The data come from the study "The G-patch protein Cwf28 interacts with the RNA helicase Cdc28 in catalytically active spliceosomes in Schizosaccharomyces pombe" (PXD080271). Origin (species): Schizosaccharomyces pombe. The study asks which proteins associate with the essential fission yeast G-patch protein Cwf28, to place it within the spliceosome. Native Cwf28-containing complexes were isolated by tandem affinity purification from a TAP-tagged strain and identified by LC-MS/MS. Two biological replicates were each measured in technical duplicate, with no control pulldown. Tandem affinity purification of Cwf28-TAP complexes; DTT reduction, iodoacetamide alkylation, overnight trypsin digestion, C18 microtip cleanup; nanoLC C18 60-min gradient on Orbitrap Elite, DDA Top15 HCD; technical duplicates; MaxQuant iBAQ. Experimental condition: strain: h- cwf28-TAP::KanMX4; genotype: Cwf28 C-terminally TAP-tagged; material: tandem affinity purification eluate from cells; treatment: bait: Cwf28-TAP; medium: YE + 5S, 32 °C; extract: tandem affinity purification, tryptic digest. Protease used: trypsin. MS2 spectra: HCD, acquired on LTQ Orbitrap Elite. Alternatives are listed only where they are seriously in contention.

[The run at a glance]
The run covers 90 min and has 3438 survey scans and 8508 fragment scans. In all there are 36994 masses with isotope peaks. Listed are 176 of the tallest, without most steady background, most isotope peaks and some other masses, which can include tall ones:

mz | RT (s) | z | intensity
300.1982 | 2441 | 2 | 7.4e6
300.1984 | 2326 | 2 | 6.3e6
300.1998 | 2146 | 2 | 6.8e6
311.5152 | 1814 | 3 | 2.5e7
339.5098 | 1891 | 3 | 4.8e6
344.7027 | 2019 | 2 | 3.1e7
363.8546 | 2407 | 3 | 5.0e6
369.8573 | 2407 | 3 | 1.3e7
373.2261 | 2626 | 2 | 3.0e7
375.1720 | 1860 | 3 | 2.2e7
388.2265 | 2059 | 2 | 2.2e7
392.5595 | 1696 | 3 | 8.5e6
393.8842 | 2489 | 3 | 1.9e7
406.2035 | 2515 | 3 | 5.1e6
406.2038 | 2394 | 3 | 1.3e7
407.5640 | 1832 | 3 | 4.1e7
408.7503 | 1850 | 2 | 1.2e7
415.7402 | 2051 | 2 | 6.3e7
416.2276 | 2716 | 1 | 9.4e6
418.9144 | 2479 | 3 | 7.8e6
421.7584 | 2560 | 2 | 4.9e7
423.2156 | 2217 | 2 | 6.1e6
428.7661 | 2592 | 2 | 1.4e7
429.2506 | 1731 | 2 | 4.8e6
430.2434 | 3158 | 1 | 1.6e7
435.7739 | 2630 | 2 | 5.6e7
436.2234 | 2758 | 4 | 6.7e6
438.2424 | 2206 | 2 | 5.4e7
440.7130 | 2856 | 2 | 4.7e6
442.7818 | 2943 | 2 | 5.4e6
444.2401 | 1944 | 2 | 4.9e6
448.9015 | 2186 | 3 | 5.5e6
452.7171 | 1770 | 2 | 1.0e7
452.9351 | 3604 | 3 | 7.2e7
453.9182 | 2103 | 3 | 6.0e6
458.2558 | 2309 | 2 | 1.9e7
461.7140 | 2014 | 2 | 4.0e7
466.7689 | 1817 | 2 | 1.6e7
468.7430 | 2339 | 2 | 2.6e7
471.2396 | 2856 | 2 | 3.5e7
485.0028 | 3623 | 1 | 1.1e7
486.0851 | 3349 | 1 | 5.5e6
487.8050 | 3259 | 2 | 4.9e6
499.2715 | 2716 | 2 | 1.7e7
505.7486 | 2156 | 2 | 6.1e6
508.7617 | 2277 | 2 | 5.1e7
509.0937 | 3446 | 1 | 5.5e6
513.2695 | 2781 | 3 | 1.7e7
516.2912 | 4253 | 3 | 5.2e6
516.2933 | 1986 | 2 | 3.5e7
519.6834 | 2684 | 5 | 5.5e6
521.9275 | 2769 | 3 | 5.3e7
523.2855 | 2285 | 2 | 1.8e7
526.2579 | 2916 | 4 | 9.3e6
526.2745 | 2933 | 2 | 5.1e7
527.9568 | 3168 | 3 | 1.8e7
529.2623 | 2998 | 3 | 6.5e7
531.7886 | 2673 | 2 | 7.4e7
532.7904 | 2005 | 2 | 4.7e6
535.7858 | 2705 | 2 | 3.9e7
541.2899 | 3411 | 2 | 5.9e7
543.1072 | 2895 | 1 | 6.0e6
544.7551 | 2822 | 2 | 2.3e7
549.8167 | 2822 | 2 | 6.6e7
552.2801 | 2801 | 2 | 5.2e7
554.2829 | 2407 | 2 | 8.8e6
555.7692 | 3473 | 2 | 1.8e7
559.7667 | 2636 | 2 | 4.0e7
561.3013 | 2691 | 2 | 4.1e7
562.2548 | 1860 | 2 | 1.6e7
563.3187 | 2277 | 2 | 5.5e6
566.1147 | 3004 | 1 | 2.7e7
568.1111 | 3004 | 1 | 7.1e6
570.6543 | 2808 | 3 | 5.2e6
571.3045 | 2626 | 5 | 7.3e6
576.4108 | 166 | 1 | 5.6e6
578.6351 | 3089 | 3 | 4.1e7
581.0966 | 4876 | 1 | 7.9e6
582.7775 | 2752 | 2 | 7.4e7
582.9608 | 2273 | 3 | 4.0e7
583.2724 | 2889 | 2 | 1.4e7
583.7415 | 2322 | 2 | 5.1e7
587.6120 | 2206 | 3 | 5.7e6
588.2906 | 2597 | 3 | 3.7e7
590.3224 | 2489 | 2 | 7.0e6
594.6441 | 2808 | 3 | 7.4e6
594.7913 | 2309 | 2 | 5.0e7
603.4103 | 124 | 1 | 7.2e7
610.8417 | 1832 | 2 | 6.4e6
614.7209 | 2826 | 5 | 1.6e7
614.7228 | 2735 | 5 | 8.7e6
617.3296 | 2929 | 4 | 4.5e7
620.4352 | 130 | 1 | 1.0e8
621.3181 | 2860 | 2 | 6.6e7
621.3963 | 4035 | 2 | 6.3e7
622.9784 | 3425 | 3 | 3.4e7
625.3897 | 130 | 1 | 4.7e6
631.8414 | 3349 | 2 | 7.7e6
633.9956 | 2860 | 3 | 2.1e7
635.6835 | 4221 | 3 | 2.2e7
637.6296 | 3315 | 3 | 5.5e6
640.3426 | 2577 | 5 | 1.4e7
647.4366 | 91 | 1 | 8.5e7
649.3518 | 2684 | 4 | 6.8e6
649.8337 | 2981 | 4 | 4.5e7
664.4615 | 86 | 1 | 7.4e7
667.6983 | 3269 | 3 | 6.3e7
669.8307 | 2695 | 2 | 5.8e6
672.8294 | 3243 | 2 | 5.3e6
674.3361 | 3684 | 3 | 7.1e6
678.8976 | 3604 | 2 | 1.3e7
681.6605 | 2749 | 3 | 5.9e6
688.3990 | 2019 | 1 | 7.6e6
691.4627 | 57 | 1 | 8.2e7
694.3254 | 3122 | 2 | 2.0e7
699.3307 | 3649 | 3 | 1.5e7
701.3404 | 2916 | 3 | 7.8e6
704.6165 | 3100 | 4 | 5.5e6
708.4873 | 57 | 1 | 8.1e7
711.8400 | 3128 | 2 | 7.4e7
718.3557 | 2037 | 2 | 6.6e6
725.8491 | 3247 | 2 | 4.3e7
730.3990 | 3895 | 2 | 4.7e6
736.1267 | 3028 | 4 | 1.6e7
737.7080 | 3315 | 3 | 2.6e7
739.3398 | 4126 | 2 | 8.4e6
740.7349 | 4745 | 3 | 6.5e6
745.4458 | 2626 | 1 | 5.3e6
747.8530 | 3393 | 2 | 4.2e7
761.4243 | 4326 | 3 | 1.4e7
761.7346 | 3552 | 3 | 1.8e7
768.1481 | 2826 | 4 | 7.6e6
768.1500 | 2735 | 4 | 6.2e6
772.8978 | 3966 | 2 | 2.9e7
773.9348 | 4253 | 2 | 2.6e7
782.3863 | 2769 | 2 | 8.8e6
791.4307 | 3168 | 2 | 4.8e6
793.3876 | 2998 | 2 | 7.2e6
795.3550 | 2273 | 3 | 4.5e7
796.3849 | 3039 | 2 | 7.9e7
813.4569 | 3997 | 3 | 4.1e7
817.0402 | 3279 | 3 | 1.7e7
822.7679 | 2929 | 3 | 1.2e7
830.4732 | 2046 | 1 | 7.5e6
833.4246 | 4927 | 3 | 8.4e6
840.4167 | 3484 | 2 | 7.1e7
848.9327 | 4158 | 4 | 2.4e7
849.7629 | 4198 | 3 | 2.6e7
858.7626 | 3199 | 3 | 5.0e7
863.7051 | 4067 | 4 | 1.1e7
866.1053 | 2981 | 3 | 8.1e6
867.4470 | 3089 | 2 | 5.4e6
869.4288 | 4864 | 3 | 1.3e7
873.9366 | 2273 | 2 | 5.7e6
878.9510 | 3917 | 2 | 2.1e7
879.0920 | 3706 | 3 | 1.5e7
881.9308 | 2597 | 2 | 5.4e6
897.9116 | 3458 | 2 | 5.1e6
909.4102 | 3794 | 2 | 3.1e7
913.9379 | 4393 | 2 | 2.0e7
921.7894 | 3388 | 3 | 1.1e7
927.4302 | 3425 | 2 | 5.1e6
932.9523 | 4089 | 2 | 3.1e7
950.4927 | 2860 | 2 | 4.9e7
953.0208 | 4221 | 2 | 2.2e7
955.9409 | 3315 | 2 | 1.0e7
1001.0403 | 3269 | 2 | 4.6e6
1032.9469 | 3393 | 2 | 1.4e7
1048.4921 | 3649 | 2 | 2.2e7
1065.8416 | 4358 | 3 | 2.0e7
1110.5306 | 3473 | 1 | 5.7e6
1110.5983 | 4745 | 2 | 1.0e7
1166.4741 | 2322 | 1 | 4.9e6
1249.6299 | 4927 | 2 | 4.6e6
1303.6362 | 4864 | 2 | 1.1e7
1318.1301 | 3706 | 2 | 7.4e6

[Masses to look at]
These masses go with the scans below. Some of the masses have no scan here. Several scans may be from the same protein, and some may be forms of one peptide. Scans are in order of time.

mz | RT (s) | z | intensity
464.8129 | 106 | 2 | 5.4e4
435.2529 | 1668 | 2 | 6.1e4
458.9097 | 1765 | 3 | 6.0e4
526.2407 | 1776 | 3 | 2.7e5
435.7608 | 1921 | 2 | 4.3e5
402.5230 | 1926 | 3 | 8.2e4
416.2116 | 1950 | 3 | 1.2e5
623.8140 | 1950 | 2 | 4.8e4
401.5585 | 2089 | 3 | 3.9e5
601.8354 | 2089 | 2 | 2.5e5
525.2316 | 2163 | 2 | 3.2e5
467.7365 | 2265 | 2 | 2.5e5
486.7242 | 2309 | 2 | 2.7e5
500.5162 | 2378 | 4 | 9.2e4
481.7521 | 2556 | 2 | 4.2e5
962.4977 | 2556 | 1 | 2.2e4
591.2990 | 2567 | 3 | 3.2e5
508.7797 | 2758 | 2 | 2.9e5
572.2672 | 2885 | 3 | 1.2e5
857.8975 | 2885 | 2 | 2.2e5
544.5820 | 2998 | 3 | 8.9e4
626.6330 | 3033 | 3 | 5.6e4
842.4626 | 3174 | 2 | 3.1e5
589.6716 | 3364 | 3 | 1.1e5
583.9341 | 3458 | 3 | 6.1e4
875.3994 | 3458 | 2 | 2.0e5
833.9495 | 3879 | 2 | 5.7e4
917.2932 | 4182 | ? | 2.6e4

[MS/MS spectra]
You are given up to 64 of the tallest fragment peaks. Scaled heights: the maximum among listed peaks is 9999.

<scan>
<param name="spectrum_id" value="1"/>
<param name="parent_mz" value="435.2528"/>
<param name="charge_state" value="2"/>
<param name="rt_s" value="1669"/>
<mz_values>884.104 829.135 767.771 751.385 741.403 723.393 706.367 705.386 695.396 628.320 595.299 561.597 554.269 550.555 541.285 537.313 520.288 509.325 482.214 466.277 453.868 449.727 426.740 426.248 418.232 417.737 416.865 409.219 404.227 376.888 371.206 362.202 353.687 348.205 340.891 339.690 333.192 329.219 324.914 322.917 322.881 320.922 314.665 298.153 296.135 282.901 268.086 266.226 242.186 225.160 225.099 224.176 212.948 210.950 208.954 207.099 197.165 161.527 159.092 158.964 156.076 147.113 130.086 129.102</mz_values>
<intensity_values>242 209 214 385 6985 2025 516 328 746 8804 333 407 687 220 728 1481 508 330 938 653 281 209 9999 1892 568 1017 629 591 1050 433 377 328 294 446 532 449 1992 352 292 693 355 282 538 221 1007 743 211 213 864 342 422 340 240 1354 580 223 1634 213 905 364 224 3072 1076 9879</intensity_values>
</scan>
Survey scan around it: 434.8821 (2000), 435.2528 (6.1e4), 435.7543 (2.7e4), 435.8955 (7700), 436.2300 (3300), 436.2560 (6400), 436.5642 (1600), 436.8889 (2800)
Proposed sequence: KISHAWK
Estimated confidence: 99%
Source protein: Pre-mRNA-splicing factor cdc5 (cdc5, P39964)
Ion assignments: 129.102 [y1-H2O] | 130.086 [y1-NH3] | 147.113 [y1] | 159.092 [immonium W] | 224.176 [b2-H2O] | 225.099 [int SH] | 225.160 [b2-NH3] | 242.186 [b2] | 296.135 [int SHA] | 314.665 [y5++] | 329.219 [b3] | 333.192 [y2] | 353.687 [b6-NH3++] | 362.202 [b6++] | 371.206 [y6++] | 404.227 [y3] | 409.219 [int ISHA] | 426.248 [precursor-H2O++] | 426.740 [precursor-NH3++] | 466.277 [b4] | 482.214 [int SHAW] | 520.288 [b5-NH3] | 537.313 [b5] | 541.285 [y4] | 628.320 [y5] | 695.396 [a6] | 705.386 [b6-H2O] | 706.367 [b6-NH3] | 723.393 [b6] | 741.403 [y6]

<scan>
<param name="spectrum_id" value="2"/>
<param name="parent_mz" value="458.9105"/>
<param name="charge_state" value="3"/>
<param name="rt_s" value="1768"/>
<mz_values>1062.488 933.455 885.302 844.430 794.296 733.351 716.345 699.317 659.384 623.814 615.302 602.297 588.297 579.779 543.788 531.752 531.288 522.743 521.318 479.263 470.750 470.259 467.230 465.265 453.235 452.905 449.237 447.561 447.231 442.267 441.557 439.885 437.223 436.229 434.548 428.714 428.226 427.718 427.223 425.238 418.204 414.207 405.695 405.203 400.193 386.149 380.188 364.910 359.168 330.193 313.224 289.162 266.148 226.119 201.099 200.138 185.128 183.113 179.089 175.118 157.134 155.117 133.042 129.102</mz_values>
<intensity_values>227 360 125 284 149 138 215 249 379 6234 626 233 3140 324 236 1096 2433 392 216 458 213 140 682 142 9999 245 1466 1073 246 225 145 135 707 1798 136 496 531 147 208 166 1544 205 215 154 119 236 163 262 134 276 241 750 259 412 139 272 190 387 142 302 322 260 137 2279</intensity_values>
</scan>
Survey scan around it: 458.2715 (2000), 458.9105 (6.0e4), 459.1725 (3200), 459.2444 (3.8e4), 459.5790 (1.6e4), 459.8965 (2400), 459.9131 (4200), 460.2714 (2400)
Proposed sequence: KALEC[Carbamidomethyl]NKLENR
Estimated confidence: 99%
Source protein: Pre-mRNA-splicing factor cdc5 (cdc5, P39964)
Ion assignments: 133.042 [immonium C(cam)] | 157.134 [int AL-CO] | 175.118 [y1] | 183.113 [b2-NH3] | 185.128 [int AL] | 200.138 [b2] | 266.148 [y4++] | 289.162 [y2] | 313.224 [b3] | 330.193 [y5++] | 400.193 [y3-H2O] | 414.207 [b7-NH3++] | 418.204 [y3] | 425.238 [b4-NH3] | 442.267 [b4] | 452.905 [precursor-H2O+++] | 453.235 [precursor-NH3+++] | 467.230 [y7++] | 470.259 [b8-H2O++] | 470.750 [b8-NH3++] | 479.263 [b8++] | 522.743 [y8-H2O++] | 531.288 [y4] | 531.752 [y8++] | 543.788 [b9++] | 579.779 [y9-NH3++] | 588.297 [y9++] | 602.297 [b5] | 615.302 [y10-NH3++] | 623.814 [y10++] | 659.384 [y5] | 699.317 [b6-NH3] | 716.345 [b6] | 844.430 [b7] | 933.455 [y7] | 1062.488 [y8]

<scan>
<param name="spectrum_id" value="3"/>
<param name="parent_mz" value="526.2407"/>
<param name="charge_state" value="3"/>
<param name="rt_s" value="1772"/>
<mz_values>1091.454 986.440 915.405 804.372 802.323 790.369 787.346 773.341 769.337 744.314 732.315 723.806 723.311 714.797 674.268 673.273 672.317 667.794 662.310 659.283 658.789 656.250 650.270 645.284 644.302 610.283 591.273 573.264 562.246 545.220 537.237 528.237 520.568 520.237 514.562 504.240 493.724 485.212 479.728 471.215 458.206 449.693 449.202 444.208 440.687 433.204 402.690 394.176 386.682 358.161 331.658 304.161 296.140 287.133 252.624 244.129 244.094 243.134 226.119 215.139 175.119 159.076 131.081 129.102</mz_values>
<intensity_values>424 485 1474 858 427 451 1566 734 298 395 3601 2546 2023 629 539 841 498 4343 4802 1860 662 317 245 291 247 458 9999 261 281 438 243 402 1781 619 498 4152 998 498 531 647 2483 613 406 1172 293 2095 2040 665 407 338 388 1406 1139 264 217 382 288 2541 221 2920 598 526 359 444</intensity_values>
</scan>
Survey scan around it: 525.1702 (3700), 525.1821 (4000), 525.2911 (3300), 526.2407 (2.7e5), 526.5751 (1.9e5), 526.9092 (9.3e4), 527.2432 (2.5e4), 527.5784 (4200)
Proposed sequence: LEDKGEDQASAEER
Estimated confidence: 99%
Source protein: Uncharacterized J domain-containing protein C4H3.01 (SPAC4H3.01, Q10209)
Ion assignments: 131.081 [int AS-CO] | 159.076 [int AS] | 175.119 [y1] | 215.139 [a2] | 243.134 [b2] | 244.094 [int DQ] | 244.129 [int DK] | 252.624 [y4++] | 287.133 [y2-NH3] | 296.140 [y5++] | 304.161 [y2] | 331.658 [y6++] | 358.161 [b3] | 386.682 [y7-H2O++] | 394.176 [b7++] | 433.204 [y3] | 449.202 [b8-H2O++] | 449.693 [b8-NH3++] | 458.206 [b8++] | 485.212 [b9-NH3++] | 493.724 [b9++] | 504.240 [y4] | 520.237 [precursor-H2O+++] | 520.568 [precursor-NH3+++] | 528.237 [b10-H2O++] | 537.237 [b10++] | 573.264 [y5-H2O] | 591.273 [y5] | 610.283 [y11++] | 644.302 [y6-H2O] | 645.284 [y6-NH3] | 658.789 [y12-H2O++] | 659.283 [y12-NH3++] | 662.310 [y6] | 667.794 [y12++] | 672.317 [b6] | 723.311 [y13-H2O++] | 723.806 [y13-NH3++] | 732.315 [y13++] | 769.337 [b7-H2O] | 773.341 [y7-NH3] | 787.346 [b7] | 790.369 [y7] | 915.405 [b8] | 986.440 [b9] | 1091.454 [y10]

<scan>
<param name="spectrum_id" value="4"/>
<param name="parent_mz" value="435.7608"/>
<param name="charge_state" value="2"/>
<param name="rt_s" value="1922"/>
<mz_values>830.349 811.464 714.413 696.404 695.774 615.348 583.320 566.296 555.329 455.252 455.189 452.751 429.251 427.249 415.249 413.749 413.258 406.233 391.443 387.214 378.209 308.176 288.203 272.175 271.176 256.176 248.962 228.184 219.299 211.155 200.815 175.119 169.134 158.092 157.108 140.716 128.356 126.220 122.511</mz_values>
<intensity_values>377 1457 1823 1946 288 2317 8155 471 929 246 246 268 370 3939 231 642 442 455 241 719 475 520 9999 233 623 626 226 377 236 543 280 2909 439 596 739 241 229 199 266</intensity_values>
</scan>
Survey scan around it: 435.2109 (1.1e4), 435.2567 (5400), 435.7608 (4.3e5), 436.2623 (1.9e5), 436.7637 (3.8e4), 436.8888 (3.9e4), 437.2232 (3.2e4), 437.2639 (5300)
Proposed sequence: RVPTELR
Estimated confidence: 95%
Source protein: Uncharacterized J domain-containing protein C4H3.01 (SPAC4H3.01, Q10209)
Ion assignments: 157.108 [y1-H2O] | 158.092 [y1-NH3] | 175.119 [y1] | 228.184 [a2] | 256.176 [b2] | 271.176 [y2-NH3] | 288.203 [y2] | 308.176 [y5++] | 427.249 [precursor-NH3++] | 566.296 [b5-NH3] | 583.320 [b5] | 615.348 [y5] | 696.404 [b6] | 714.413 [y6]

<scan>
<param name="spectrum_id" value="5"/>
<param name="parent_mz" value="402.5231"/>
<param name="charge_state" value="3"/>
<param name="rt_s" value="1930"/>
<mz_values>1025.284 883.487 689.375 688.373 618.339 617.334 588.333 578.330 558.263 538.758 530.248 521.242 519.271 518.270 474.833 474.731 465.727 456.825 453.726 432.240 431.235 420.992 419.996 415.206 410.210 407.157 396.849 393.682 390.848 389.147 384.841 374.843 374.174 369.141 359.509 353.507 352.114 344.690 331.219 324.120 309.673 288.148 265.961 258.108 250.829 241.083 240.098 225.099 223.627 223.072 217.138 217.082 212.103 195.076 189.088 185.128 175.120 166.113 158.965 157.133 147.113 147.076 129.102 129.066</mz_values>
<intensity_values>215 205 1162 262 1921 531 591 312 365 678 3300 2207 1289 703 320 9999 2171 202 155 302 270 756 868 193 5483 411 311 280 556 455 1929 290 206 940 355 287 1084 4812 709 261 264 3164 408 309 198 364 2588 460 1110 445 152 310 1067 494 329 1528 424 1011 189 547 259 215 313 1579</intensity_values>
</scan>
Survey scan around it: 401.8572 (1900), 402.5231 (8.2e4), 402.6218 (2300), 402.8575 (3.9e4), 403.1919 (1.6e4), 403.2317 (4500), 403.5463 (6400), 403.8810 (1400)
Proposed sequence: EQEMIEDRR
Estimated confidence: 99%
Source protein: Uncharacterized J domain-containing protein C4H3.01 (SPAC4H3.01, Q10209)
Ion assignments: 166.113 [y2++] | 175.120 [y1] | 223.627 [y3++] | 240.098 [b2-H2O] | 241.083 [b2-NH3] | 258.108 [b2] | 288.148 [y4++] | 331.219 [y2] | 344.690 [y5++] | 359.509 [y8+++] | 369.141 [b3-H2O] | 374.174 [int EMI] | 389.147 [int QEM] | 396.849 [precursor-NH3+++] | 410.210 [y6++] | 465.727 [y7-H2O++] | 474.731 [y7++] | 530.248 [y8-NH3++] | 538.758 [y8++] | 558.263 [y4-NH3] | 688.373 [y5]

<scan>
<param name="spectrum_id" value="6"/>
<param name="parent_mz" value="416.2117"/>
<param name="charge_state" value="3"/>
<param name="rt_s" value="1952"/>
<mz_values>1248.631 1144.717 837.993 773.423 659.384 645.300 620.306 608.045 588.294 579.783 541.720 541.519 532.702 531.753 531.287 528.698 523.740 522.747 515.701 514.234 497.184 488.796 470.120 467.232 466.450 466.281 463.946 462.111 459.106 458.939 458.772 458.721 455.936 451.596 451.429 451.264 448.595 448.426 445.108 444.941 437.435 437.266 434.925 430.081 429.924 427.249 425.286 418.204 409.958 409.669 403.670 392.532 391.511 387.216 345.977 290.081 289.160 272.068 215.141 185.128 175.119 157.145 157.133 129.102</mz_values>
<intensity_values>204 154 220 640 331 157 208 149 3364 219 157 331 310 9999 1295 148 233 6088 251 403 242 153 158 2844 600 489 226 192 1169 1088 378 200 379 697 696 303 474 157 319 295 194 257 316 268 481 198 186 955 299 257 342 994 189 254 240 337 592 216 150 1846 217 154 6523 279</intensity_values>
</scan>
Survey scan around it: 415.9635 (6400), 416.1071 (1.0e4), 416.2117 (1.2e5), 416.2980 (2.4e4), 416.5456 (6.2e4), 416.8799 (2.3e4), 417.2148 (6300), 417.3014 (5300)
Against scan 2, the neutral mass is about 128.10 Da lighter. Shared peaks include that scan's y1, y2, y3, y4, y5, y7++, y8++ and y9++. Shifted by that mass: scan 2's b3 to 185.128 (b2 here).
Proposed sequence: ALEC[Carbamidomethyl]NKLENR
Estimated confidence: 99%
Source protein: Pre-mRNA-splicing factor cdc5 (cdc5, P39964)
Ion assignments: 157.133 [a2] | 175.119 [y1] | 185.128 [b2] | 272.068 [int EC[Carbamidomethyl]-H2O] | 289.160 [y2] | 290.081 [int EC[Carbamidomethyl]] | 387.216 [y6++] | 392.532 [y9+++] | 418.204 [y3] | 458.721 [y7-NH3++] | 467.232 [y7++] | 522.747 [y8-H2O++] | 531.287 [y4] | 531.753 [y8++] | 579.783 [y9-NH3++] | 588.294 [y9++] | 659.384 [y5] | 773.423 [y6]

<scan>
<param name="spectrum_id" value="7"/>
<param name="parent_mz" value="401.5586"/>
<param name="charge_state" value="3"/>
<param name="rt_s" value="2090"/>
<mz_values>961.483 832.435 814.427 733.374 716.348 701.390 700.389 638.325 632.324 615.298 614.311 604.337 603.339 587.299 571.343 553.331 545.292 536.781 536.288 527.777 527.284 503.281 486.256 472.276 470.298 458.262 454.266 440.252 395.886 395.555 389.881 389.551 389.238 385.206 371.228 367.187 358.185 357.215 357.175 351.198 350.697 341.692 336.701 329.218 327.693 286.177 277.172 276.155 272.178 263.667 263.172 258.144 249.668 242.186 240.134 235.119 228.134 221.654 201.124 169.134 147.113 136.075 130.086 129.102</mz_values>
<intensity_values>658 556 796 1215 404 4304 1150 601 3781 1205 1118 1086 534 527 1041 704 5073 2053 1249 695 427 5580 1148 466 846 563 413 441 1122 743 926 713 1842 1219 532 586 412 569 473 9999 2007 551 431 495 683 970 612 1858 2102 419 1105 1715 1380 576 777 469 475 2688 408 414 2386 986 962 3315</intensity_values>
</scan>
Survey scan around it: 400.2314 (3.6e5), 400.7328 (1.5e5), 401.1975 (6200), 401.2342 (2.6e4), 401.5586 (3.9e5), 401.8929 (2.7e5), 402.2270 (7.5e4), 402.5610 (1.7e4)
Proposed sequence: IKEVTENLEK
Estimated confidence: 99%
Source protein: Uncharacterized J domain-containing protein C4H3.01 (SPAC4H3.01, Q10209)
Ion assignments: 129.102 [y1-H2O] | 130.086 [y1-NH3] | 147.113 [y1] | 201.124 [int VT] | 228.134 [int NL] | 242.186 [b2] | 258.144 [y2-H2O] | 276.155 [y2] | 277.172 [b5-H2O++] | 286.177 [b5++] | 341.692 [b6-H2O++] | 350.697 [b6++] | 357.175 [int ENL] | 357.215 [int KEV] | 358.185 [y6-H2O++] | 367.187 [y6++] | 371.228 [b3] | 389.238 [y3] | 395.555 [precursor-H2O+++] | 395.886 [precursor-NH3+++] | 458.262 [int KEVT] | 470.298 [b4] | 486.256 [y4-NH3] | 503.281 [y4] | 536.288 [y9-H2O++] | 536.781 [y9-NH3++] | 545.292 [y9++] | 553.331 [b5-H2O] | 571.343 [b5] | 614.311 [y5-H2O] | 615.298 [y5-NH3] | 632.324 [y5] | 700.389 [b6] | 716.348 [y6-NH3] | 733.374 [y6] | 814.427 [b7] | 832.435 [y7] | 961.483 [y8]

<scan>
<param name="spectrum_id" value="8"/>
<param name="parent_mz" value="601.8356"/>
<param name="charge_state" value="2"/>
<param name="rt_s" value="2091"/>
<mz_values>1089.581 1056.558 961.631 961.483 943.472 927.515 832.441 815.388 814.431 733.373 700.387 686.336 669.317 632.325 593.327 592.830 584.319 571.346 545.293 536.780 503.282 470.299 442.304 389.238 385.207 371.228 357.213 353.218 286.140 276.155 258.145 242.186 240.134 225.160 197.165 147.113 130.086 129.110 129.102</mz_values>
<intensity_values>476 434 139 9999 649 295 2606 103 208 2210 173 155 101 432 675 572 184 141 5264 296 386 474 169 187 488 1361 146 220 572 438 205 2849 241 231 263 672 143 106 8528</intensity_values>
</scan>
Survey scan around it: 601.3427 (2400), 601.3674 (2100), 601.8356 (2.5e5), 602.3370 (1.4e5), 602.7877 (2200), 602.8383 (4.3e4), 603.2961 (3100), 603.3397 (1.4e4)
Same neutral mass as scan 7, in a different charge state and at about the same time. Shared peaks include scan 7's y2, y3, y4, y5, y6, y7, y8 and y9++.
Proposed sequence: IKEVTENLEK
Estimated confidence: 99%
Source protein: Uncharacterized J domain-containing protein C4H3.01 (SPAC4H3.01, Q10209)
Ion assignments: 129.102 [y1-H2O] | 130.086 [y1-NH3] | 147.113 [y1] | 225.160 [b2-NH3] | 242.186 [b2] | 258.145 [y2-H2O] | 276.155 [y2] | 353.218 [b3-H2O] | 357.213 [int KEV] | 371.228 [b3] | 389.238 [y3] | 442.304 [a4] | 470.299 [b4] | 503.282 [y4] | 536.780 [y9-NH3++] | 545.293 [y9++] | 571.346 [b5] | 592.830 [precursor-H2O++] | 593.327 [precursor-NH3++] | 632.325 [y5] | 700.387 [b6] | 733.373 [y6] | 814.431 [b7] | 832.441 [y7] | 927.515 [b8] | 943.472 [y8-H2O] | 961.483 [y8] | 1056.558 [b9] | 1089.581 [y9]

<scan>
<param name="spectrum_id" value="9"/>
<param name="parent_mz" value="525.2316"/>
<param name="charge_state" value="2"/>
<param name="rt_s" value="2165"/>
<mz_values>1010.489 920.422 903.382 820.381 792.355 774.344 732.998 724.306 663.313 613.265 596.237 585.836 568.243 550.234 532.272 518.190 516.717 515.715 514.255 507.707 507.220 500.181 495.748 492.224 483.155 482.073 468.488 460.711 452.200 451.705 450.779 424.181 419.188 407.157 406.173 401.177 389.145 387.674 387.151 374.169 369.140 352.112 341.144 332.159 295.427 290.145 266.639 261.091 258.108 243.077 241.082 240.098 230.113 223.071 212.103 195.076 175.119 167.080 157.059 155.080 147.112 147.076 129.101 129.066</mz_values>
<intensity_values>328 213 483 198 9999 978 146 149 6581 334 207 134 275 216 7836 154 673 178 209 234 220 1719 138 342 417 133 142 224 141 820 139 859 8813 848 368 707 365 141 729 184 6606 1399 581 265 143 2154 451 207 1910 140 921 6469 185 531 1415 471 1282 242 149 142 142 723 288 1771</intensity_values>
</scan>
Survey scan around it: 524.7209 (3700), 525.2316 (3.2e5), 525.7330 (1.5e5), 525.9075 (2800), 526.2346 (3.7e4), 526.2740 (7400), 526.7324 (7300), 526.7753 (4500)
Relative to scan 5, this peptide measures about 156.10 Da lighter. Shared peaks include scan 5's b2 and y1. Shifted by that mass, divided by the ion's charge: that scan's y5 to 532.272 (y4 here), y5++ to 266.639 (y4++ here), y6++ to 332.159 (y5++ here), y8++ to 460.711 (y7++ here).
Proposed sequence: EQEMIEDR
Estimated confidence: 99%
Source protein: Uncharacterized J domain-containing protein C4H3.01 (SPAC4H3.01, Q10209)
Ion assignments: 175.119 [y1] | 230.113 [a2] | 240.098 [b2-H2O] | 241.082 [b2-NH3] | 258.108 [b2] | 261.091 [int EM] | 266.639 [y4++] | 290.145 [y2] | 332.159 [y5++] | 369.140 [b3-H2O] | 387.151 [b3] | 387.674 [y6-H2O++] | 401.177 [y3-H2O] | 419.188 [y3] | 451.705 [y7-H2O++] | 452.200 [y7-NH3++] | 460.711 [y7++] | 500.181 [b4-H2O] | 516.717 [precursor-NH3++] | 518.190 [b4] | 532.272 [y4] | 613.265 [b5-H2O] | 663.313 [y5] | 774.344 [y6-H2O] | 792.355 [y6] | 903.382 [y7-NH3]

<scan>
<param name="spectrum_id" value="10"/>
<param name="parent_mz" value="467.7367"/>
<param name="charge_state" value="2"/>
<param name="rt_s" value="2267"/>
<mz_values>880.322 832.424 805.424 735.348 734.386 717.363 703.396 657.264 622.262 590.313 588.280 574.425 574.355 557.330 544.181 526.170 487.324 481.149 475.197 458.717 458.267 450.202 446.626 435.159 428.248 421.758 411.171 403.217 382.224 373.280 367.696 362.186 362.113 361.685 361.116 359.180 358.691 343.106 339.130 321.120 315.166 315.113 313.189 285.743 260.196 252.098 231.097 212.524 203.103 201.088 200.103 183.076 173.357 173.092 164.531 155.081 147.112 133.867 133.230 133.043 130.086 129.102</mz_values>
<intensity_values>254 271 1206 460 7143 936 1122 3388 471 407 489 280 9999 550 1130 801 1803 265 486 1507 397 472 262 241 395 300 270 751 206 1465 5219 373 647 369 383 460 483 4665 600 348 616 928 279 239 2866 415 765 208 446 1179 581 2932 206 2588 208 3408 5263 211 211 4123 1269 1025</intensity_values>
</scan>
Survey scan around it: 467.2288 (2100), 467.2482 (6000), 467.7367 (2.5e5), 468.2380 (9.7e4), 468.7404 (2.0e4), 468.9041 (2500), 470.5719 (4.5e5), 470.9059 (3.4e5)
Proposed sequence: EAC[Carbamidomethyl]SNLLK
Estimated confidence: 99%
Source protein: Uncharacterized J domain-containing protein C4H3.01 (SPAC4H3.01, Q10209)
Ion assignments: 129.102 [y1-H2O] | 130.086 [y1-NH3] | 133.043 [immonium C(cam)] | 147.112 [y1] | 173.092 [a2] | 183.076 [b2-H2O] | 201.088 [b2] | 260.196 [y2] | 315.166 [int SNL] | 343.106 [b3-H2O] | 358.691 [y6-H2O++] | 359.180 [y6-NH3++] | 361.116 [b3] | 362.113 [int C[Carbamidomethyl]SN] | 367.696 [y6++] | 373.280 [y3] | 403.217 [y7++] | 428.248 [int SNLL] | 475.197 [int C[Carbamidomethyl]SNL] | 487.324 [y4] | 544.181 [b5-H2O] | 557.330 [y5-NH3] | 574.355 [y5] | 657.264 [b6-H2O] | 717.363 [y6-NH3] | 734.386 [y6] | 805.424 [y7]

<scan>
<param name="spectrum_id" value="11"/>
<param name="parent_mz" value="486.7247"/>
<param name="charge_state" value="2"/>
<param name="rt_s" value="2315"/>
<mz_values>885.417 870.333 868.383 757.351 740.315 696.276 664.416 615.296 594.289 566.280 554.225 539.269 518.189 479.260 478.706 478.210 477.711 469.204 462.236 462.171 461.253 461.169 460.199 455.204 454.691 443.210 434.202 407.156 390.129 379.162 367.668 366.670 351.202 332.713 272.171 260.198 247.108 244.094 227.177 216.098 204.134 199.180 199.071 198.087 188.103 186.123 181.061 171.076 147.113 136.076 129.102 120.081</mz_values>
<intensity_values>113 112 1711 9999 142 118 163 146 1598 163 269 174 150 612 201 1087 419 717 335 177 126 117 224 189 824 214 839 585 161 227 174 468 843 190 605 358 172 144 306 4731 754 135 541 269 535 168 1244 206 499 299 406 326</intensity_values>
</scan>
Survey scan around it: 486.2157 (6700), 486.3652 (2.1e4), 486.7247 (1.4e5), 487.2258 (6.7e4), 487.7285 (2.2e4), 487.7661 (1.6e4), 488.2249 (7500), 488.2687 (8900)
Proposed sequence: SQYDQFGK
Estimated confidence: 99%
Source protein: Uncharacterized J domain-containing protein C4H3.01 (SPAC4H3.01, Q10209)
Ion assignments: 120.081 [immonium F] | 129.102 [y1-H2O] | 136.076 [immonium Y] | 147.113 [y1] | 186.123 [y2-H2O] | 188.103 [a2] | 198.087 [b2-H2O] | 199.071 [b2-NH3] | 204.134 [y2] | 216.098 [b2] | 244.094 [int DQ] | 351.202 [y3] | 379.162 [b3] | 407.156 [int QYD] | 434.202 [y7-H2O++] | 443.210 [y7++] | 461.253 [y4-H2O] | 462.236 [y4-NH3] | 478.210 [precursor-NH3++] | 479.260 [y4] | 554.225 [int YDQF] | 594.289 [y5] | 757.351 [y6] | 868.383 [y7-NH3] | 885.417 [y7]

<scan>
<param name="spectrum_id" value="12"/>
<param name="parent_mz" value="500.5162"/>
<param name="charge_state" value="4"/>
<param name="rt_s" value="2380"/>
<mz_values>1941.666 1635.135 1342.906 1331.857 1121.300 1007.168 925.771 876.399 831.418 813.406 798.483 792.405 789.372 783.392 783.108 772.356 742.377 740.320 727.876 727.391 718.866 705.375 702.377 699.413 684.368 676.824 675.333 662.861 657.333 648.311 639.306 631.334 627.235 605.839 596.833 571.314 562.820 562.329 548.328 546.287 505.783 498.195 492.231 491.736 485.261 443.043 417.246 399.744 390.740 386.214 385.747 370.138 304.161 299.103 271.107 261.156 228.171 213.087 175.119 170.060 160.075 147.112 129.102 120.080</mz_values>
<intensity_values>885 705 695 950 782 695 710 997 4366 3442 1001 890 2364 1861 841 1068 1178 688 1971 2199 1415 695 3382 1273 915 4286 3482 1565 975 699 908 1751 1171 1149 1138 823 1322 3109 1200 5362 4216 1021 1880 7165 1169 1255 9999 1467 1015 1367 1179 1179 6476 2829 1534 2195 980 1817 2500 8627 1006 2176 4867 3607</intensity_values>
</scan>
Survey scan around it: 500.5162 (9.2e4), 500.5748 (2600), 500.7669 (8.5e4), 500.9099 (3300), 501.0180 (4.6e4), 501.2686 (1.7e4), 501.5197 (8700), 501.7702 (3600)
Proposed sequence: VKGTANKVPDLSNEEIER
Estimated confidence: 98%
Source protein: Pre-mRNA-splicing factor cdc5 (cdc5, P39964)
Ion assignments: 175.119 [y1] | 213.087 [int PD] | 228.171 [b2] | 304.161 [y2] | 390.740 [b8-H2O++] | 399.744 [b8++] | 417.246 [y3] | 485.261 [b14+++] | 505.783 [b10++] | 546.287 [y4] | 562.329 [b11++] | 571.314 [b6] | 596.833 [b12-H2O++] | 605.839 [b12++] | 662.861 [b13++] | 675.333 [y5] | 699.413 [b7] | 718.866 [b14-NH3++] | 727.391 [b14++] | 772.356 [y6-NH3] | 783.392 [b15-NH3++] | 789.372 [y6] | 798.483 [b8] | 876.399 [y7]

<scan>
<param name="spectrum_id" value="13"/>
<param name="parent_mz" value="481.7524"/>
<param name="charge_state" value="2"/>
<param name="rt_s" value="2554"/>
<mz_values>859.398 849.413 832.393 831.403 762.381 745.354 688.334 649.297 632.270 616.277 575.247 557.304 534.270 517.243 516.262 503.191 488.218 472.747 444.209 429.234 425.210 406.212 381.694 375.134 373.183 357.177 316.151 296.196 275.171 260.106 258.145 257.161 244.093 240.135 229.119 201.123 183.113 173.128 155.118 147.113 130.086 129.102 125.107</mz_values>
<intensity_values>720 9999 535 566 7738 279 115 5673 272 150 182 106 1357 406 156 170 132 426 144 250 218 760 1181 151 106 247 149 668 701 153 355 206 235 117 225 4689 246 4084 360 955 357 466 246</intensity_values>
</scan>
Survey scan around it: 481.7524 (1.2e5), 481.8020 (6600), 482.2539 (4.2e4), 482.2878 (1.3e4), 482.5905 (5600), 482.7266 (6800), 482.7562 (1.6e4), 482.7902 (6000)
Proposed sequence: LSIDQMQK
Estimated confidence: 99%
Source protein: Uncharacterized J domain-containing protein C4H3.01 (SPAC4H3.01, Q10209)
Ion assignments: 129.102 [y1-H2O] | 130.086 [y1-NH3] | 147.113 [y1] | 173.128 [a2] | 183.113 [b2-H2O] | 201.123 [b2] | 229.119 [int ID] | 244.093 [int DQ] | 257.161 [y2-H2O] | 258.145 [y2-NH3] | 260.106 [int QM] | 275.171 [y2] | 296.196 [b3-H2O] | 316.151 [y5-H2O++] | 357.177 [int IDQ] | 373.183 [y6-NH3++] | 375.134 [int DQM] | 381.694 [y6++] | 406.212 [y3] | 425.210 [y7++] | 429.234 [b4] | 444.209 [int SIDQ] | 472.747 [precursor-H2O++] | 488.218 [int IDQM] | 503.191 [int DQMQ] | 516.262 [y4-H2O] | 517.243 [y4-NH3] | 534.270 [y4] | 632.270 [y5-NH3] | 649.297 [y5] | 688.334 [b6] | 745.354 [y6-NH3] | 762.381 [y6] | 831.403 [y7-H2O] | 832.393 [y7-NH3] | 849.413 [y7]

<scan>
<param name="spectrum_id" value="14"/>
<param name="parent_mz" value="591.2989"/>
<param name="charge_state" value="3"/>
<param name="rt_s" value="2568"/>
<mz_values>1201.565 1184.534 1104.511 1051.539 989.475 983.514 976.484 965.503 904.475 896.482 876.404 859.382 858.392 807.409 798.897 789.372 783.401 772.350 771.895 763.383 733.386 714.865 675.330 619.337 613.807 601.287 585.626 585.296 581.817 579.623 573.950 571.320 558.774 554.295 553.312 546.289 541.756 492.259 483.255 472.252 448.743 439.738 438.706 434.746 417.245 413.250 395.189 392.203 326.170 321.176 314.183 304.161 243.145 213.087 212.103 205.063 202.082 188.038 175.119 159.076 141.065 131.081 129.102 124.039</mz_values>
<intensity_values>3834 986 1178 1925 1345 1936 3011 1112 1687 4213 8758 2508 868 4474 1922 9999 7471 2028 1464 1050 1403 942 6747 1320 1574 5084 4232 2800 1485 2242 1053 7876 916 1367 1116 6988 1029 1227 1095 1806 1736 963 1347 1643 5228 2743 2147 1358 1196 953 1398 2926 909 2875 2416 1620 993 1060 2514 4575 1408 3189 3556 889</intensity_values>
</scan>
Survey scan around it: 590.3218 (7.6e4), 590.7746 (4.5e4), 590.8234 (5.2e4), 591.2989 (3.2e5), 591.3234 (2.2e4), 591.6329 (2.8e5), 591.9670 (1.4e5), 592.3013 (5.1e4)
Against scan 12, this peptide measures about 227.16 Da lighter. Shared peaks include scan 12's y1, y2, y3, y4, y5, y6 and y7. Shifted by that mass, divided by the ion's charge: scan 12's b7 to 472.252 (b5 here), b8 to 571.320 (b6 here), b10++ to 392.203 (b8++ here), b11++ to 448.743 (b9++ here), b12++ to 492.259 (b10++ here).
Proposed sequence: GTANKVPDLSNEEIER
Estimated confidence: 99%
Source protein: Pre-mRNA-splicing factor cdc5 (cdc5, P39964)
Ion assignments: 131.081 [a2] | 141.065 [b2-H2O] | 159.076 [b2] | 175.119 [y1] | 202.082 [int SN] | 212.103 [b3-H2O] | 213.087 [int PD] | 243.145 [int NK] | 304.161 [y2] | 314.183 [int ANK] | 326.170 [int PDL] | 392.203 [b8++] | 395.189 [y6++] | 413.250 [int ANKV] | 417.245 [y3] | 438.706 [y7++] | 439.738 [b9-H2O++] | 448.743 [b9++] | 472.252 [b5] | 483.255 [b10-H2O++] | 492.259 [b10++] | 546.289 [y4] | 553.312 [b6-H2O] | 554.295 [b6-NH3] | 571.320 [b6] | 585.296 [precursor-H2O+++] | 585.626 [precursor-NH3+++] | 601.287 [y10++] | 613.807 [b12++] | 675.330 [y5] | 714.865 [y12++] | 763.383 [y13-NH3++] | 771.895 [y13++] | 772.350 [y6-NH3] | 783.401 [b8] | 789.372 [y6] | 798.897 [y14-NH3++] | 807.409 [y14++] | 858.392 [y7-H2O] | 859.382 [y7-NH3] | 876.404 [y7] | 896.482 [b9] | 965.503 [b10-H2O] | 983.514 [b10] | 1104.511 [y9] | 1184.534 [y10-NH3] | 1201.565 [y10]

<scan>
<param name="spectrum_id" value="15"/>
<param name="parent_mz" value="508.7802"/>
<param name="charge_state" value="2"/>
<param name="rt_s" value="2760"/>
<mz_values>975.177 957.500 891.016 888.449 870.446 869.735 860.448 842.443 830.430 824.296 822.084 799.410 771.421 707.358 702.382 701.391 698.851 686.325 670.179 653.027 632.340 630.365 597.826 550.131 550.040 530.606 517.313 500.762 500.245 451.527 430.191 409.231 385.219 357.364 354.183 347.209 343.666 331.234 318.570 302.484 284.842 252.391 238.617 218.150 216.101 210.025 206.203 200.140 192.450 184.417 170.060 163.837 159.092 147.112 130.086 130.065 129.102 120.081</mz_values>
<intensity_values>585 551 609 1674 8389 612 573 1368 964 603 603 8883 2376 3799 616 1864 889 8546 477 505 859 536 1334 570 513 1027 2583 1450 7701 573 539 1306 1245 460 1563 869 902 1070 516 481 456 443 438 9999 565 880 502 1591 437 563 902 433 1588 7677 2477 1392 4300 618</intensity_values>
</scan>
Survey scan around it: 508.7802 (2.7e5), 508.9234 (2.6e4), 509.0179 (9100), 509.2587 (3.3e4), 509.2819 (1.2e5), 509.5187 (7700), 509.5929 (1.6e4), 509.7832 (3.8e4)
Proposed sequence: RLDDWIAK
Estimated confidence: 99%
Source protein: Uncharacterized J domain-containing protein C4H3.01 (SPAC4H3.01, Q10209)
Ion assignments: 129.102 [y1-H2O] | 130.086 [y1-NH3] | 147.112 [y1] | 159.092 [immonium W] | 200.140 [y2-H2O] | 218.150 [y2] | 331.234 [y3] | 343.666 [b5++] | 385.219 [b3] | 500.245 [b4] | 517.313 [y4] | 632.340 [y5] | 686.325 [b5] | 799.410 [b6] | 842.443 [y7-H2O] | 860.448 [y7] | 870.446 [b7]

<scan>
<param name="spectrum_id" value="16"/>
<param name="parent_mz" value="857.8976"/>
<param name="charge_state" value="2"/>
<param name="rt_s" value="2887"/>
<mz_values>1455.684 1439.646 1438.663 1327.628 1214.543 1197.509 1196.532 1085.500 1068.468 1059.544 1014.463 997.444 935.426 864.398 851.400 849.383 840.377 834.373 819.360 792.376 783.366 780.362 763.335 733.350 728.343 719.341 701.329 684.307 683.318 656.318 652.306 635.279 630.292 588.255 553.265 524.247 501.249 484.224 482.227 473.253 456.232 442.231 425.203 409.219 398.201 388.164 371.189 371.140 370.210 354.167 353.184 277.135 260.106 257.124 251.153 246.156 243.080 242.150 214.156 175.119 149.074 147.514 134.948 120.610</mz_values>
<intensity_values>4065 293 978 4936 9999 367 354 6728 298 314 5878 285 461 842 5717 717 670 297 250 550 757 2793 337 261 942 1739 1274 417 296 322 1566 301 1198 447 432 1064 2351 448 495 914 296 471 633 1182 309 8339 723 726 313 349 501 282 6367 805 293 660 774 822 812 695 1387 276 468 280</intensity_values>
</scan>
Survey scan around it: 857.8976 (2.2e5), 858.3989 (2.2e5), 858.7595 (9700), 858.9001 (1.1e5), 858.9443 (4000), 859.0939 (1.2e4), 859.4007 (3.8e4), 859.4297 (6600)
Proposed sequence: MQQIEAYAQQDYAR
Estimated confidence: 99%
Source protein: Pre-mRNA-splicing factor cdc5 (cdc5, P39964)
Ion assignments: 175.119 [y1] | 214.156 [int QI-CO] | 242.150 [int QI] | 243.080 [b2-NH3] | 246.156 [y2] | 257.124 [int QQ] | 260.106 [b2] | 353.184 [int QIE-H2O] | 370.210 [int QQI] | 371.140 [b3-NH3] | 371.189 [int QIE] | 388.164 [b3] | 409.219 [y3] | 442.231 [int QIEA] | 473.253 [a4] | 484.224 [b4-NH3] | 501.249 [b4] | 524.247 [y4] | 630.292 [b5] | 635.279 [y5-NH3] | 652.306 [y5] | 683.318 [b6-H2O] | 684.307 [b6-NH3] | 701.329 [b6] | 719.341 [y12-H2O++] | 728.343 [y12++] | 763.335 [y6-NH3] | 780.362 [y6] | 783.366 [y13-H2O++] | 792.376 [y13++] | 834.373 [y7-NH3] | 849.383 [precursor-NH3++] | 851.400 [y7] | 864.398 [b7] | 935.426 [b8] | 997.444 [y8-NH3] | 1014.463 [y8] | 1068.468 [y9-NH3] | 1085.500 [y9] | 1196.532 [y10-H2O] | 1197.509 [y10-NH3] | 1214.543 [y10] | 1327.628 [y11] | 1438.663 [y12-NH3] | 1455.684 [y12]

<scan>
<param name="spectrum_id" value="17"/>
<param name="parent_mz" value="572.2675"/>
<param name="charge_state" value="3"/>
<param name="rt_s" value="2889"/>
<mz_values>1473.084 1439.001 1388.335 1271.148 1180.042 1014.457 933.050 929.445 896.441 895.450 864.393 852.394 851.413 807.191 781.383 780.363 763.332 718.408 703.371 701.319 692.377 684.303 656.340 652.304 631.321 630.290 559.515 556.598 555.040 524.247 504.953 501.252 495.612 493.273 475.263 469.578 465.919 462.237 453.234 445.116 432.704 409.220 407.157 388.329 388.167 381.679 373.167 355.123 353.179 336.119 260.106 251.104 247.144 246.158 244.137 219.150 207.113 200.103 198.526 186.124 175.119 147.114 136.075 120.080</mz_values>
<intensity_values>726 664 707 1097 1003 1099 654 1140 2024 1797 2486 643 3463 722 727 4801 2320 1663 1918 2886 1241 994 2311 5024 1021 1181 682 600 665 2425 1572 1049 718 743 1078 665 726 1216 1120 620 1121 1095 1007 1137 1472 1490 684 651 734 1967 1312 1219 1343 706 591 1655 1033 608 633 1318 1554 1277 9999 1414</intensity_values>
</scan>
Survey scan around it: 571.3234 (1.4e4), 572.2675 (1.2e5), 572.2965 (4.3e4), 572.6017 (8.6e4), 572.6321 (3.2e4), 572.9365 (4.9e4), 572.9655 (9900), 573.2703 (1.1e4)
The same neutral mass as scan 16, in a different charge state and at about the same time. Shared peaks include that scan's y1, y2, y3, y4, y5, y6, y7 and y8.
Proposed sequence: MQQIEAYAQQDYAR
Estimated confidence: 99%
Source protein: Pre-mRNA-splicing factor cdc5 (cdc5, P39964)
Ion assignments: 136.075 [immonium Y] | 175.119 [y1] | 200.103 [int AQ] | 246.158 [y2] | 260.106 [b2] | 381.679 [y6-H2O++] | 388.167 [b3] | 407.157 [int QDY] | 409.220 [y3] | 501.252 [b4] | 524.247 [y4] | 630.290 [b5] | 652.304 [y5] | 684.303 [b6-NH3] | 701.319 [b6] | 763.332 [y6-NH3] | 780.363 [y6] | 851.413 [y7] | 864.393 [b7] | 1014.457 [y8]

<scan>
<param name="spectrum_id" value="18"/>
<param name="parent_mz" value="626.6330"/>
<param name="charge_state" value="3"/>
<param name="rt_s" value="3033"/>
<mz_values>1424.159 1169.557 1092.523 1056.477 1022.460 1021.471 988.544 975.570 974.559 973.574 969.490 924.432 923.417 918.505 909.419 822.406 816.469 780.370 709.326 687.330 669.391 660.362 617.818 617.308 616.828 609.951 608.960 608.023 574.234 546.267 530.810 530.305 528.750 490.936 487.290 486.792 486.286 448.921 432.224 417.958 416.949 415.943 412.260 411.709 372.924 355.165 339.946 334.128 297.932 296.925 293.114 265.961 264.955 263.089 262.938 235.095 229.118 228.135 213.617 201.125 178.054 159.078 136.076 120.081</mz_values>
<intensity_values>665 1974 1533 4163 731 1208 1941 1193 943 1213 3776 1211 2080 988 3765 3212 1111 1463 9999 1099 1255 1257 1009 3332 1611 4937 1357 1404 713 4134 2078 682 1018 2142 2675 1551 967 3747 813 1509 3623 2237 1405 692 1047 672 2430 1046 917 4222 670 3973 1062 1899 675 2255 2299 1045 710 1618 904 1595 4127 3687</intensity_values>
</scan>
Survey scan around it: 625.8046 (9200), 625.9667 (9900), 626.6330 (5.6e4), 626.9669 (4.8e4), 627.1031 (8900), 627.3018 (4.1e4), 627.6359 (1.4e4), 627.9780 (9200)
Proposed sequence: KNLTC[Carbamidomethyl]YEFLYNQER
Estimated confidence: 99%
Source protein: Pre-mRNA-splicing factor cdc5 (cdc5, P39964)
Ion assignments: 120.081 [immonium F] | 136.076 [immonium Y] | 355.165 [y5++] | 411.709 [y6++] | 432.224 [y3] | 528.750 [b8++] | 546.267 [y4] | 617.308 [b5] | 709.326 [y5] | 780.370 [b6] | 822.406 [y6] | 909.419 [b7] | 969.490 [y7] | 1056.477 [b8] | 1169.557 [b9]

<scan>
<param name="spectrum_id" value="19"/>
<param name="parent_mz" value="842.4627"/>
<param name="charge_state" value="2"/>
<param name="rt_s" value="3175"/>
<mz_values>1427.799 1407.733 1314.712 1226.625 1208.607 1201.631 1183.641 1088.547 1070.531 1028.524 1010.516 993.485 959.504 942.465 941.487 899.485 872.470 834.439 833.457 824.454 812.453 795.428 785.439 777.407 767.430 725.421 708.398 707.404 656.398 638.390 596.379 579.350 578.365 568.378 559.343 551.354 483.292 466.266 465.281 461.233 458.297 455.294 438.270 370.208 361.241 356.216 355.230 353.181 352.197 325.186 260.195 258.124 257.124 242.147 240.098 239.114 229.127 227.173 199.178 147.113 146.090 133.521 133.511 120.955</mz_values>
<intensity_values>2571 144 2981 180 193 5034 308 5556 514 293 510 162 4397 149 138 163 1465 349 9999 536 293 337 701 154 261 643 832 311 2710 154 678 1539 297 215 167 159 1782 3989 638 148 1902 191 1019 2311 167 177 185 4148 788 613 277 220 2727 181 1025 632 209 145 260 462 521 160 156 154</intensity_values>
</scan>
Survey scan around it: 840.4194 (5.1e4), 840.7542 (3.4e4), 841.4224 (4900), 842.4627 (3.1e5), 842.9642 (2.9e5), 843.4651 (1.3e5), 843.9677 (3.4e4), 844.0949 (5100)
Proposed sequence: QQLLLESSEPTPTIK
Estimated confidence: 99%
Source protein: Uncharacterized J domain-containing protein C4H3.01 (SPAC4H3.01, Q10209)
Ion assignments: 147.113 [y1] | 229.127 [a2] | 239.114 [b2-H2O] | 240.098 [b2-NH3] | 242.147 [int QL] | 257.124 [b2] | 260.195 [y2] | 352.197 [b3-H2O] | 353.181 [b3-NH3] | 356.216 [int LLE] | 361.241 [y3] | 370.208 [b3] | 455.294 [a4] | 458.297 [y4] | 465.281 [b4-H2O] | 466.266 [b4-NH3] | 483.292 [b4] | 559.343 [y5] | 568.378 [a5] | 578.365 [b5-H2O] | 579.350 [b5-NH3] | 596.379 [b5] | 638.390 [y6-H2O] | 656.398 [y6] | 707.404 [b6-H2O] | 708.398 [b6-NH3] | 725.421 [b6] | 767.430 [y7-H2O] | 785.439 [y7] | 795.428 [b7-NH3] | 812.453 [b7] | 833.457 [precursor-H2O++] | 872.470 [y8] | 899.485 [b8] | 941.487 [y9-H2O] | 959.504 [y9] | 1010.516 [b9-H2O] | 1028.524 [b9] | 1070.531 [y10-H2O] | 1088.547 [y10] | 1201.631 [y11] | 1208.607 [b11-H2O] | 1226.625 [b11] | 1314.712 [y12] | 1427.799 [y13]

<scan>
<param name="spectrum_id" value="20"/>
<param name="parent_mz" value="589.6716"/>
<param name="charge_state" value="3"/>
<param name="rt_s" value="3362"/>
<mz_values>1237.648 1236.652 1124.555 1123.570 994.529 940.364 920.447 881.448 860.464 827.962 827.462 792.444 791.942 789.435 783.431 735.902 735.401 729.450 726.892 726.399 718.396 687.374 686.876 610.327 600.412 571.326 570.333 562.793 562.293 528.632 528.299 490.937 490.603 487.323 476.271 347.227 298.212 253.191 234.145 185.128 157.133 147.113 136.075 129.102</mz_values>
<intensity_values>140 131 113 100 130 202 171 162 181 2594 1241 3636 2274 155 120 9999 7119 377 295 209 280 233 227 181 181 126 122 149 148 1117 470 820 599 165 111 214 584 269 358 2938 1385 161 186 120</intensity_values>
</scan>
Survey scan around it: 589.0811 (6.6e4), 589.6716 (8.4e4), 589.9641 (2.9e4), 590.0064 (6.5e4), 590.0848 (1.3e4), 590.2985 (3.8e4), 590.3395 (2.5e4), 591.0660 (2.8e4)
Proposed sequence: LALPNRLEAAEIELSK
Estimated confidence: 99%
Source protein: Pre-mRNA-splicing factor cdc5 (cdc5, P39964)
Ion assignments: 129.102 [y1-H2O] | 147.113 [y1] | 157.133 [a2] | 185.128 [b2] | 234.145 [y2] | 298.212 [b3] | 347.227 [y3] | 476.271 [y4] | 490.603 [y13+++] | 490.937 [y13+++ 13C] | 528.299 [y14+++] | 610.327 [int PNRLE] | 686.876 [y12++] | 687.374 [y12++ 13C] | 718.396 [y6] | 726.399 [y13-H2O++] | 726.892 [y13-NH3++] | 735.401 [y13++] | 735.902 [y13++ 13C] | 783.431 [y14-NH3++] | 789.435 [y7] | 791.942 [y14++] | 792.444 [y14++ 13C] | 827.462 [y15++] | 860.464 [y8]

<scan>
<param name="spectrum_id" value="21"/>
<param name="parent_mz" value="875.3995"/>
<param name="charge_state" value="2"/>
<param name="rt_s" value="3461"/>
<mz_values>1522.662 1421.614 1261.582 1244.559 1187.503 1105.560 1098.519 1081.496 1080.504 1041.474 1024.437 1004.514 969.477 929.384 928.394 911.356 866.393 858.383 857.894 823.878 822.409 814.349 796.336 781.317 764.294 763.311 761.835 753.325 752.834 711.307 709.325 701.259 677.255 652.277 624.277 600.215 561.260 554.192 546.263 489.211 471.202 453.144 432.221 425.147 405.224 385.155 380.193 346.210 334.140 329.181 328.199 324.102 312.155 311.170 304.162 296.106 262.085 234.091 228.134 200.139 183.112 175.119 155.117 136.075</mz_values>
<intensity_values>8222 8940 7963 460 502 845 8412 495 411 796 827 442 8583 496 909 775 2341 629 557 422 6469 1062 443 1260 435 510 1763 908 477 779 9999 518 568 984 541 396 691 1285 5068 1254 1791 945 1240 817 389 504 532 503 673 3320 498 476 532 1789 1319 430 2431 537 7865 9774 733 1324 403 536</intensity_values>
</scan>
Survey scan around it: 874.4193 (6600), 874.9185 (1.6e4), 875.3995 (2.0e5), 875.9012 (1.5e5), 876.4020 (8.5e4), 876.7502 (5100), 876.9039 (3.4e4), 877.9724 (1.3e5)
Relative to scan 18, the neutral mass is about 128.09 Da lighter. The peaks in common include that scan's y3, y4, y5, y6 and y7. Shifted by that mass: scan 18's b5 to 489.211 (b4 here), b6 to 652.277 (b5 here), b7 to 781.317 (b6 here), b8 to 928.394 (b7 here), b9 to 1041.474 (b8 here).
Proposed sequence: NLTC[Carbamidomethyl]YEFLYNQER
Estimated confidence: 99%
Source protein: Pre-mRNA-splicing factor cdc5 (cdc5, P39964)
Ion assignments: 136.075 [immonium Y] | 175.119 [y1] | 200.139 [a2] | 228.134 [b2] | 234.091 [int TC[Carbamidomethyl]-CO] | 262.085 [int TC[Carbamidomethyl]] | 296.106 [int C[Carbamidomethyl]Y-CO] | 304.162 [y2] | 311.170 [b3-H2O] | 312.155 [b3-NH3] | 324.102 [int C[Carbamidomethyl]Y] | 329.181 [b3] | 425.147 [int TC[Carbamidomethyl]Y] | 432.221 [y3] | 453.144 [int C[Carbamidomethyl]YE] | 471.202 [b4-H2O] | 489.211 [b4] | 546.263 [y4] | 554.192 [int TC[Carbamidomethyl]YE] | 600.215 [int C[Carbamidomethyl]YEF] | 624.277 [a5] | 652.277 [b5] | 709.325 [y5] | 711.307 [y10++] | 752.834 [y11-H2O++] | 753.325 [y11-NH3++] | 761.835 [y11++] | 763.311 [b6-H2O] | 764.294 [b6-NH3] | 781.317 [b6] | 822.409 [y6] | 866.393 [precursor-H2O++] | 911.356 [b7-NH3] | 928.394 [b7] | 969.477 [y7] | 1024.437 [b8-NH3] | 1041.474 [b8] | 1080.504 [y8-H2O] | 1081.496 [y8-NH3] | 1098.519 [y8] | 1187.503 [b9-NH3] | 1244.559 [y9-NH3] | 1261.582 [y9] | 1421.614 [y10] | 1522.662 [y11]

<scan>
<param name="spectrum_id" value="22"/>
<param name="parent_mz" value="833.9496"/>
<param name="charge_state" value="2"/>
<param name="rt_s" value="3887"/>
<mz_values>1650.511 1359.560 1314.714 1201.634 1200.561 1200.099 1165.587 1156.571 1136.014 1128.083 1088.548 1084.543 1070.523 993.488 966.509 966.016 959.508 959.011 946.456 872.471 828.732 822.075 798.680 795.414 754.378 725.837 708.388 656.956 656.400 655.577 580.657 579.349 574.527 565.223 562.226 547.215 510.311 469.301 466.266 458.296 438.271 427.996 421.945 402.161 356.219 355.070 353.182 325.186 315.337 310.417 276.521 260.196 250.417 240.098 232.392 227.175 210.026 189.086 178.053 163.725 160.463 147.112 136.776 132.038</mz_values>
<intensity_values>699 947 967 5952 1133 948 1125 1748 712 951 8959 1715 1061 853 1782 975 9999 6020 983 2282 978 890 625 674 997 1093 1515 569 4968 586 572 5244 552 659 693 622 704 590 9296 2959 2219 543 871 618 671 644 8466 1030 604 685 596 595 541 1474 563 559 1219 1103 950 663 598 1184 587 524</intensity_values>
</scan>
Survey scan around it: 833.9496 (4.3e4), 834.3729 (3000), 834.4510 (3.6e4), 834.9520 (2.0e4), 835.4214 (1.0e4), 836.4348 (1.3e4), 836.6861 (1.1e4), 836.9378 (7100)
Compared with scan 19, this peptide measures about 17.03 Da lighter. Recurring here: that scan's y2, y4, y6, y8, y9, y10, y11 and y12. Shifted by that mass: scan 19's b2 to 240.098, b3 to 353.182, b4 to 466.266, b5 to 579.349, b6 to 708.388.
Proposed sequence: [Gln->pyro-Glu]-QQLLLESSEPTPTIK
Estimated confidence: 99%
Source protein: Uncharacterized J domain-containing protein C4H3.01 (SPAC4H3.01, Q10209)
Ion assignments: 147.112 [y1] | 227.175 [int LL] | 240.098 [b2] | 260.196 [y2] | 325.186 [a3] | 353.182 [b3] | 356.219 [int LLE] | 438.271 [a4] | 458.296 [y4] | 466.266 [b4] | 469.301 [int LLLE] | 579.349 [b5] | 656.400 [y6] | 708.388 [b6] | 795.414 [b7] | 872.471 [y8] | 959.508 [y9] | 993.488 [b9-H2O] | 1070.523 [y10-H2O] | 1088.548 [y10] | 1201.634 [y11] | 1314.714 [y12]

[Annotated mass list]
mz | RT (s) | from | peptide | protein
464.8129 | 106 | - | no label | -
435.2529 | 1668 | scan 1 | KISHAWK | cdc5
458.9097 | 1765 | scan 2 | KALEC[Carbamidomethyl]NKLENR | cdc5
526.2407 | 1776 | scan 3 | LEDKGEDQASAEER | SPAC4H3.01
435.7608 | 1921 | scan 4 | RVPTELR | SPAC4H3.01
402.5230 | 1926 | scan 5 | EQEMIEDRR | SPAC4H3.01
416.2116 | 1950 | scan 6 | ALEC[Carbamidomethyl]NKLENR | cdc5
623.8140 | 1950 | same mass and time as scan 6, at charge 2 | ALEC[Carbamidomethyl]NKLENR | cdc5
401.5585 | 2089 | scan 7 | IKEVTENLEK | SPAC4H3.01
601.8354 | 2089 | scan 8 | IKEVTENLEK | SPAC4H3.01
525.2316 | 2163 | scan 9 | EQEMIEDR | SPAC4H3.01
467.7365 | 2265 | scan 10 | EAC[Carbamidomethyl]SNLLK | SPAC4H3.01
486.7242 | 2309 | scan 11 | SQYDQFGK | SPAC4H3.01
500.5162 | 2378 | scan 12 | VKGTANKVPDLSNEEIER | cdc5
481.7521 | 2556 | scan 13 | LSIDQMQK | SPAC4H3.01
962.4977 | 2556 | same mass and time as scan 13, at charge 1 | LSIDQMQK | SPAC4H3.01
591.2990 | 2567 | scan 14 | GTANKVPDLSNEEIER | cdc5
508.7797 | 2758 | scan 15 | RLDDWIAK | SPAC4H3.01
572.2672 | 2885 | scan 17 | MQQIEAYAQQDYAR | cdc5
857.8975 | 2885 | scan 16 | MQQIEAYAQQDYAR | cdc5
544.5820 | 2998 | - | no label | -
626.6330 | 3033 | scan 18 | KNLTC[Carbamidomethyl]YEFLYNQER | cdc5
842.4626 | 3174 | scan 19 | QQLLLESSEPTPTIK | SPAC4H3.01
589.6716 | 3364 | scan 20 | LALPNRLEAAEIELSK | cdc5
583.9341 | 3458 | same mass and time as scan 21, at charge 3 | NLTC[Carbamidomethyl]YEFLYNQER | cdc5
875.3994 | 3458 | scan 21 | NLTC[Carbamidomethyl]YEFLYNQER | cdc5
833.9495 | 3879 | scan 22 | [Gln->pyro-Glu]-QQLLLESSEPTPTIK | SPAC4H3.01
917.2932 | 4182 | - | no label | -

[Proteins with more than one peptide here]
- Scans 1, 2, 6, 12, 14, 16, 17, 18, 20 and 21: 9 peptides of Pre-mRNA-splicing factor cdc5 (cdc5, P39964). These scans cover residues 582-599, 668-678, 696-702 and 709-752 of its 757 residues.
- Scans 3, 4, 5, 7, 8, 9, 10, 11, 13, 15, 19 and 22: 10 peptides of Uncharacterized J domain-containing protein C4H3.01 (SPAC4H3.01, Q10209). These scans cover residues 68-75, 130-144, 166-174, 177-194, 276-297, 326-333 and 335-341 of its 392 residues.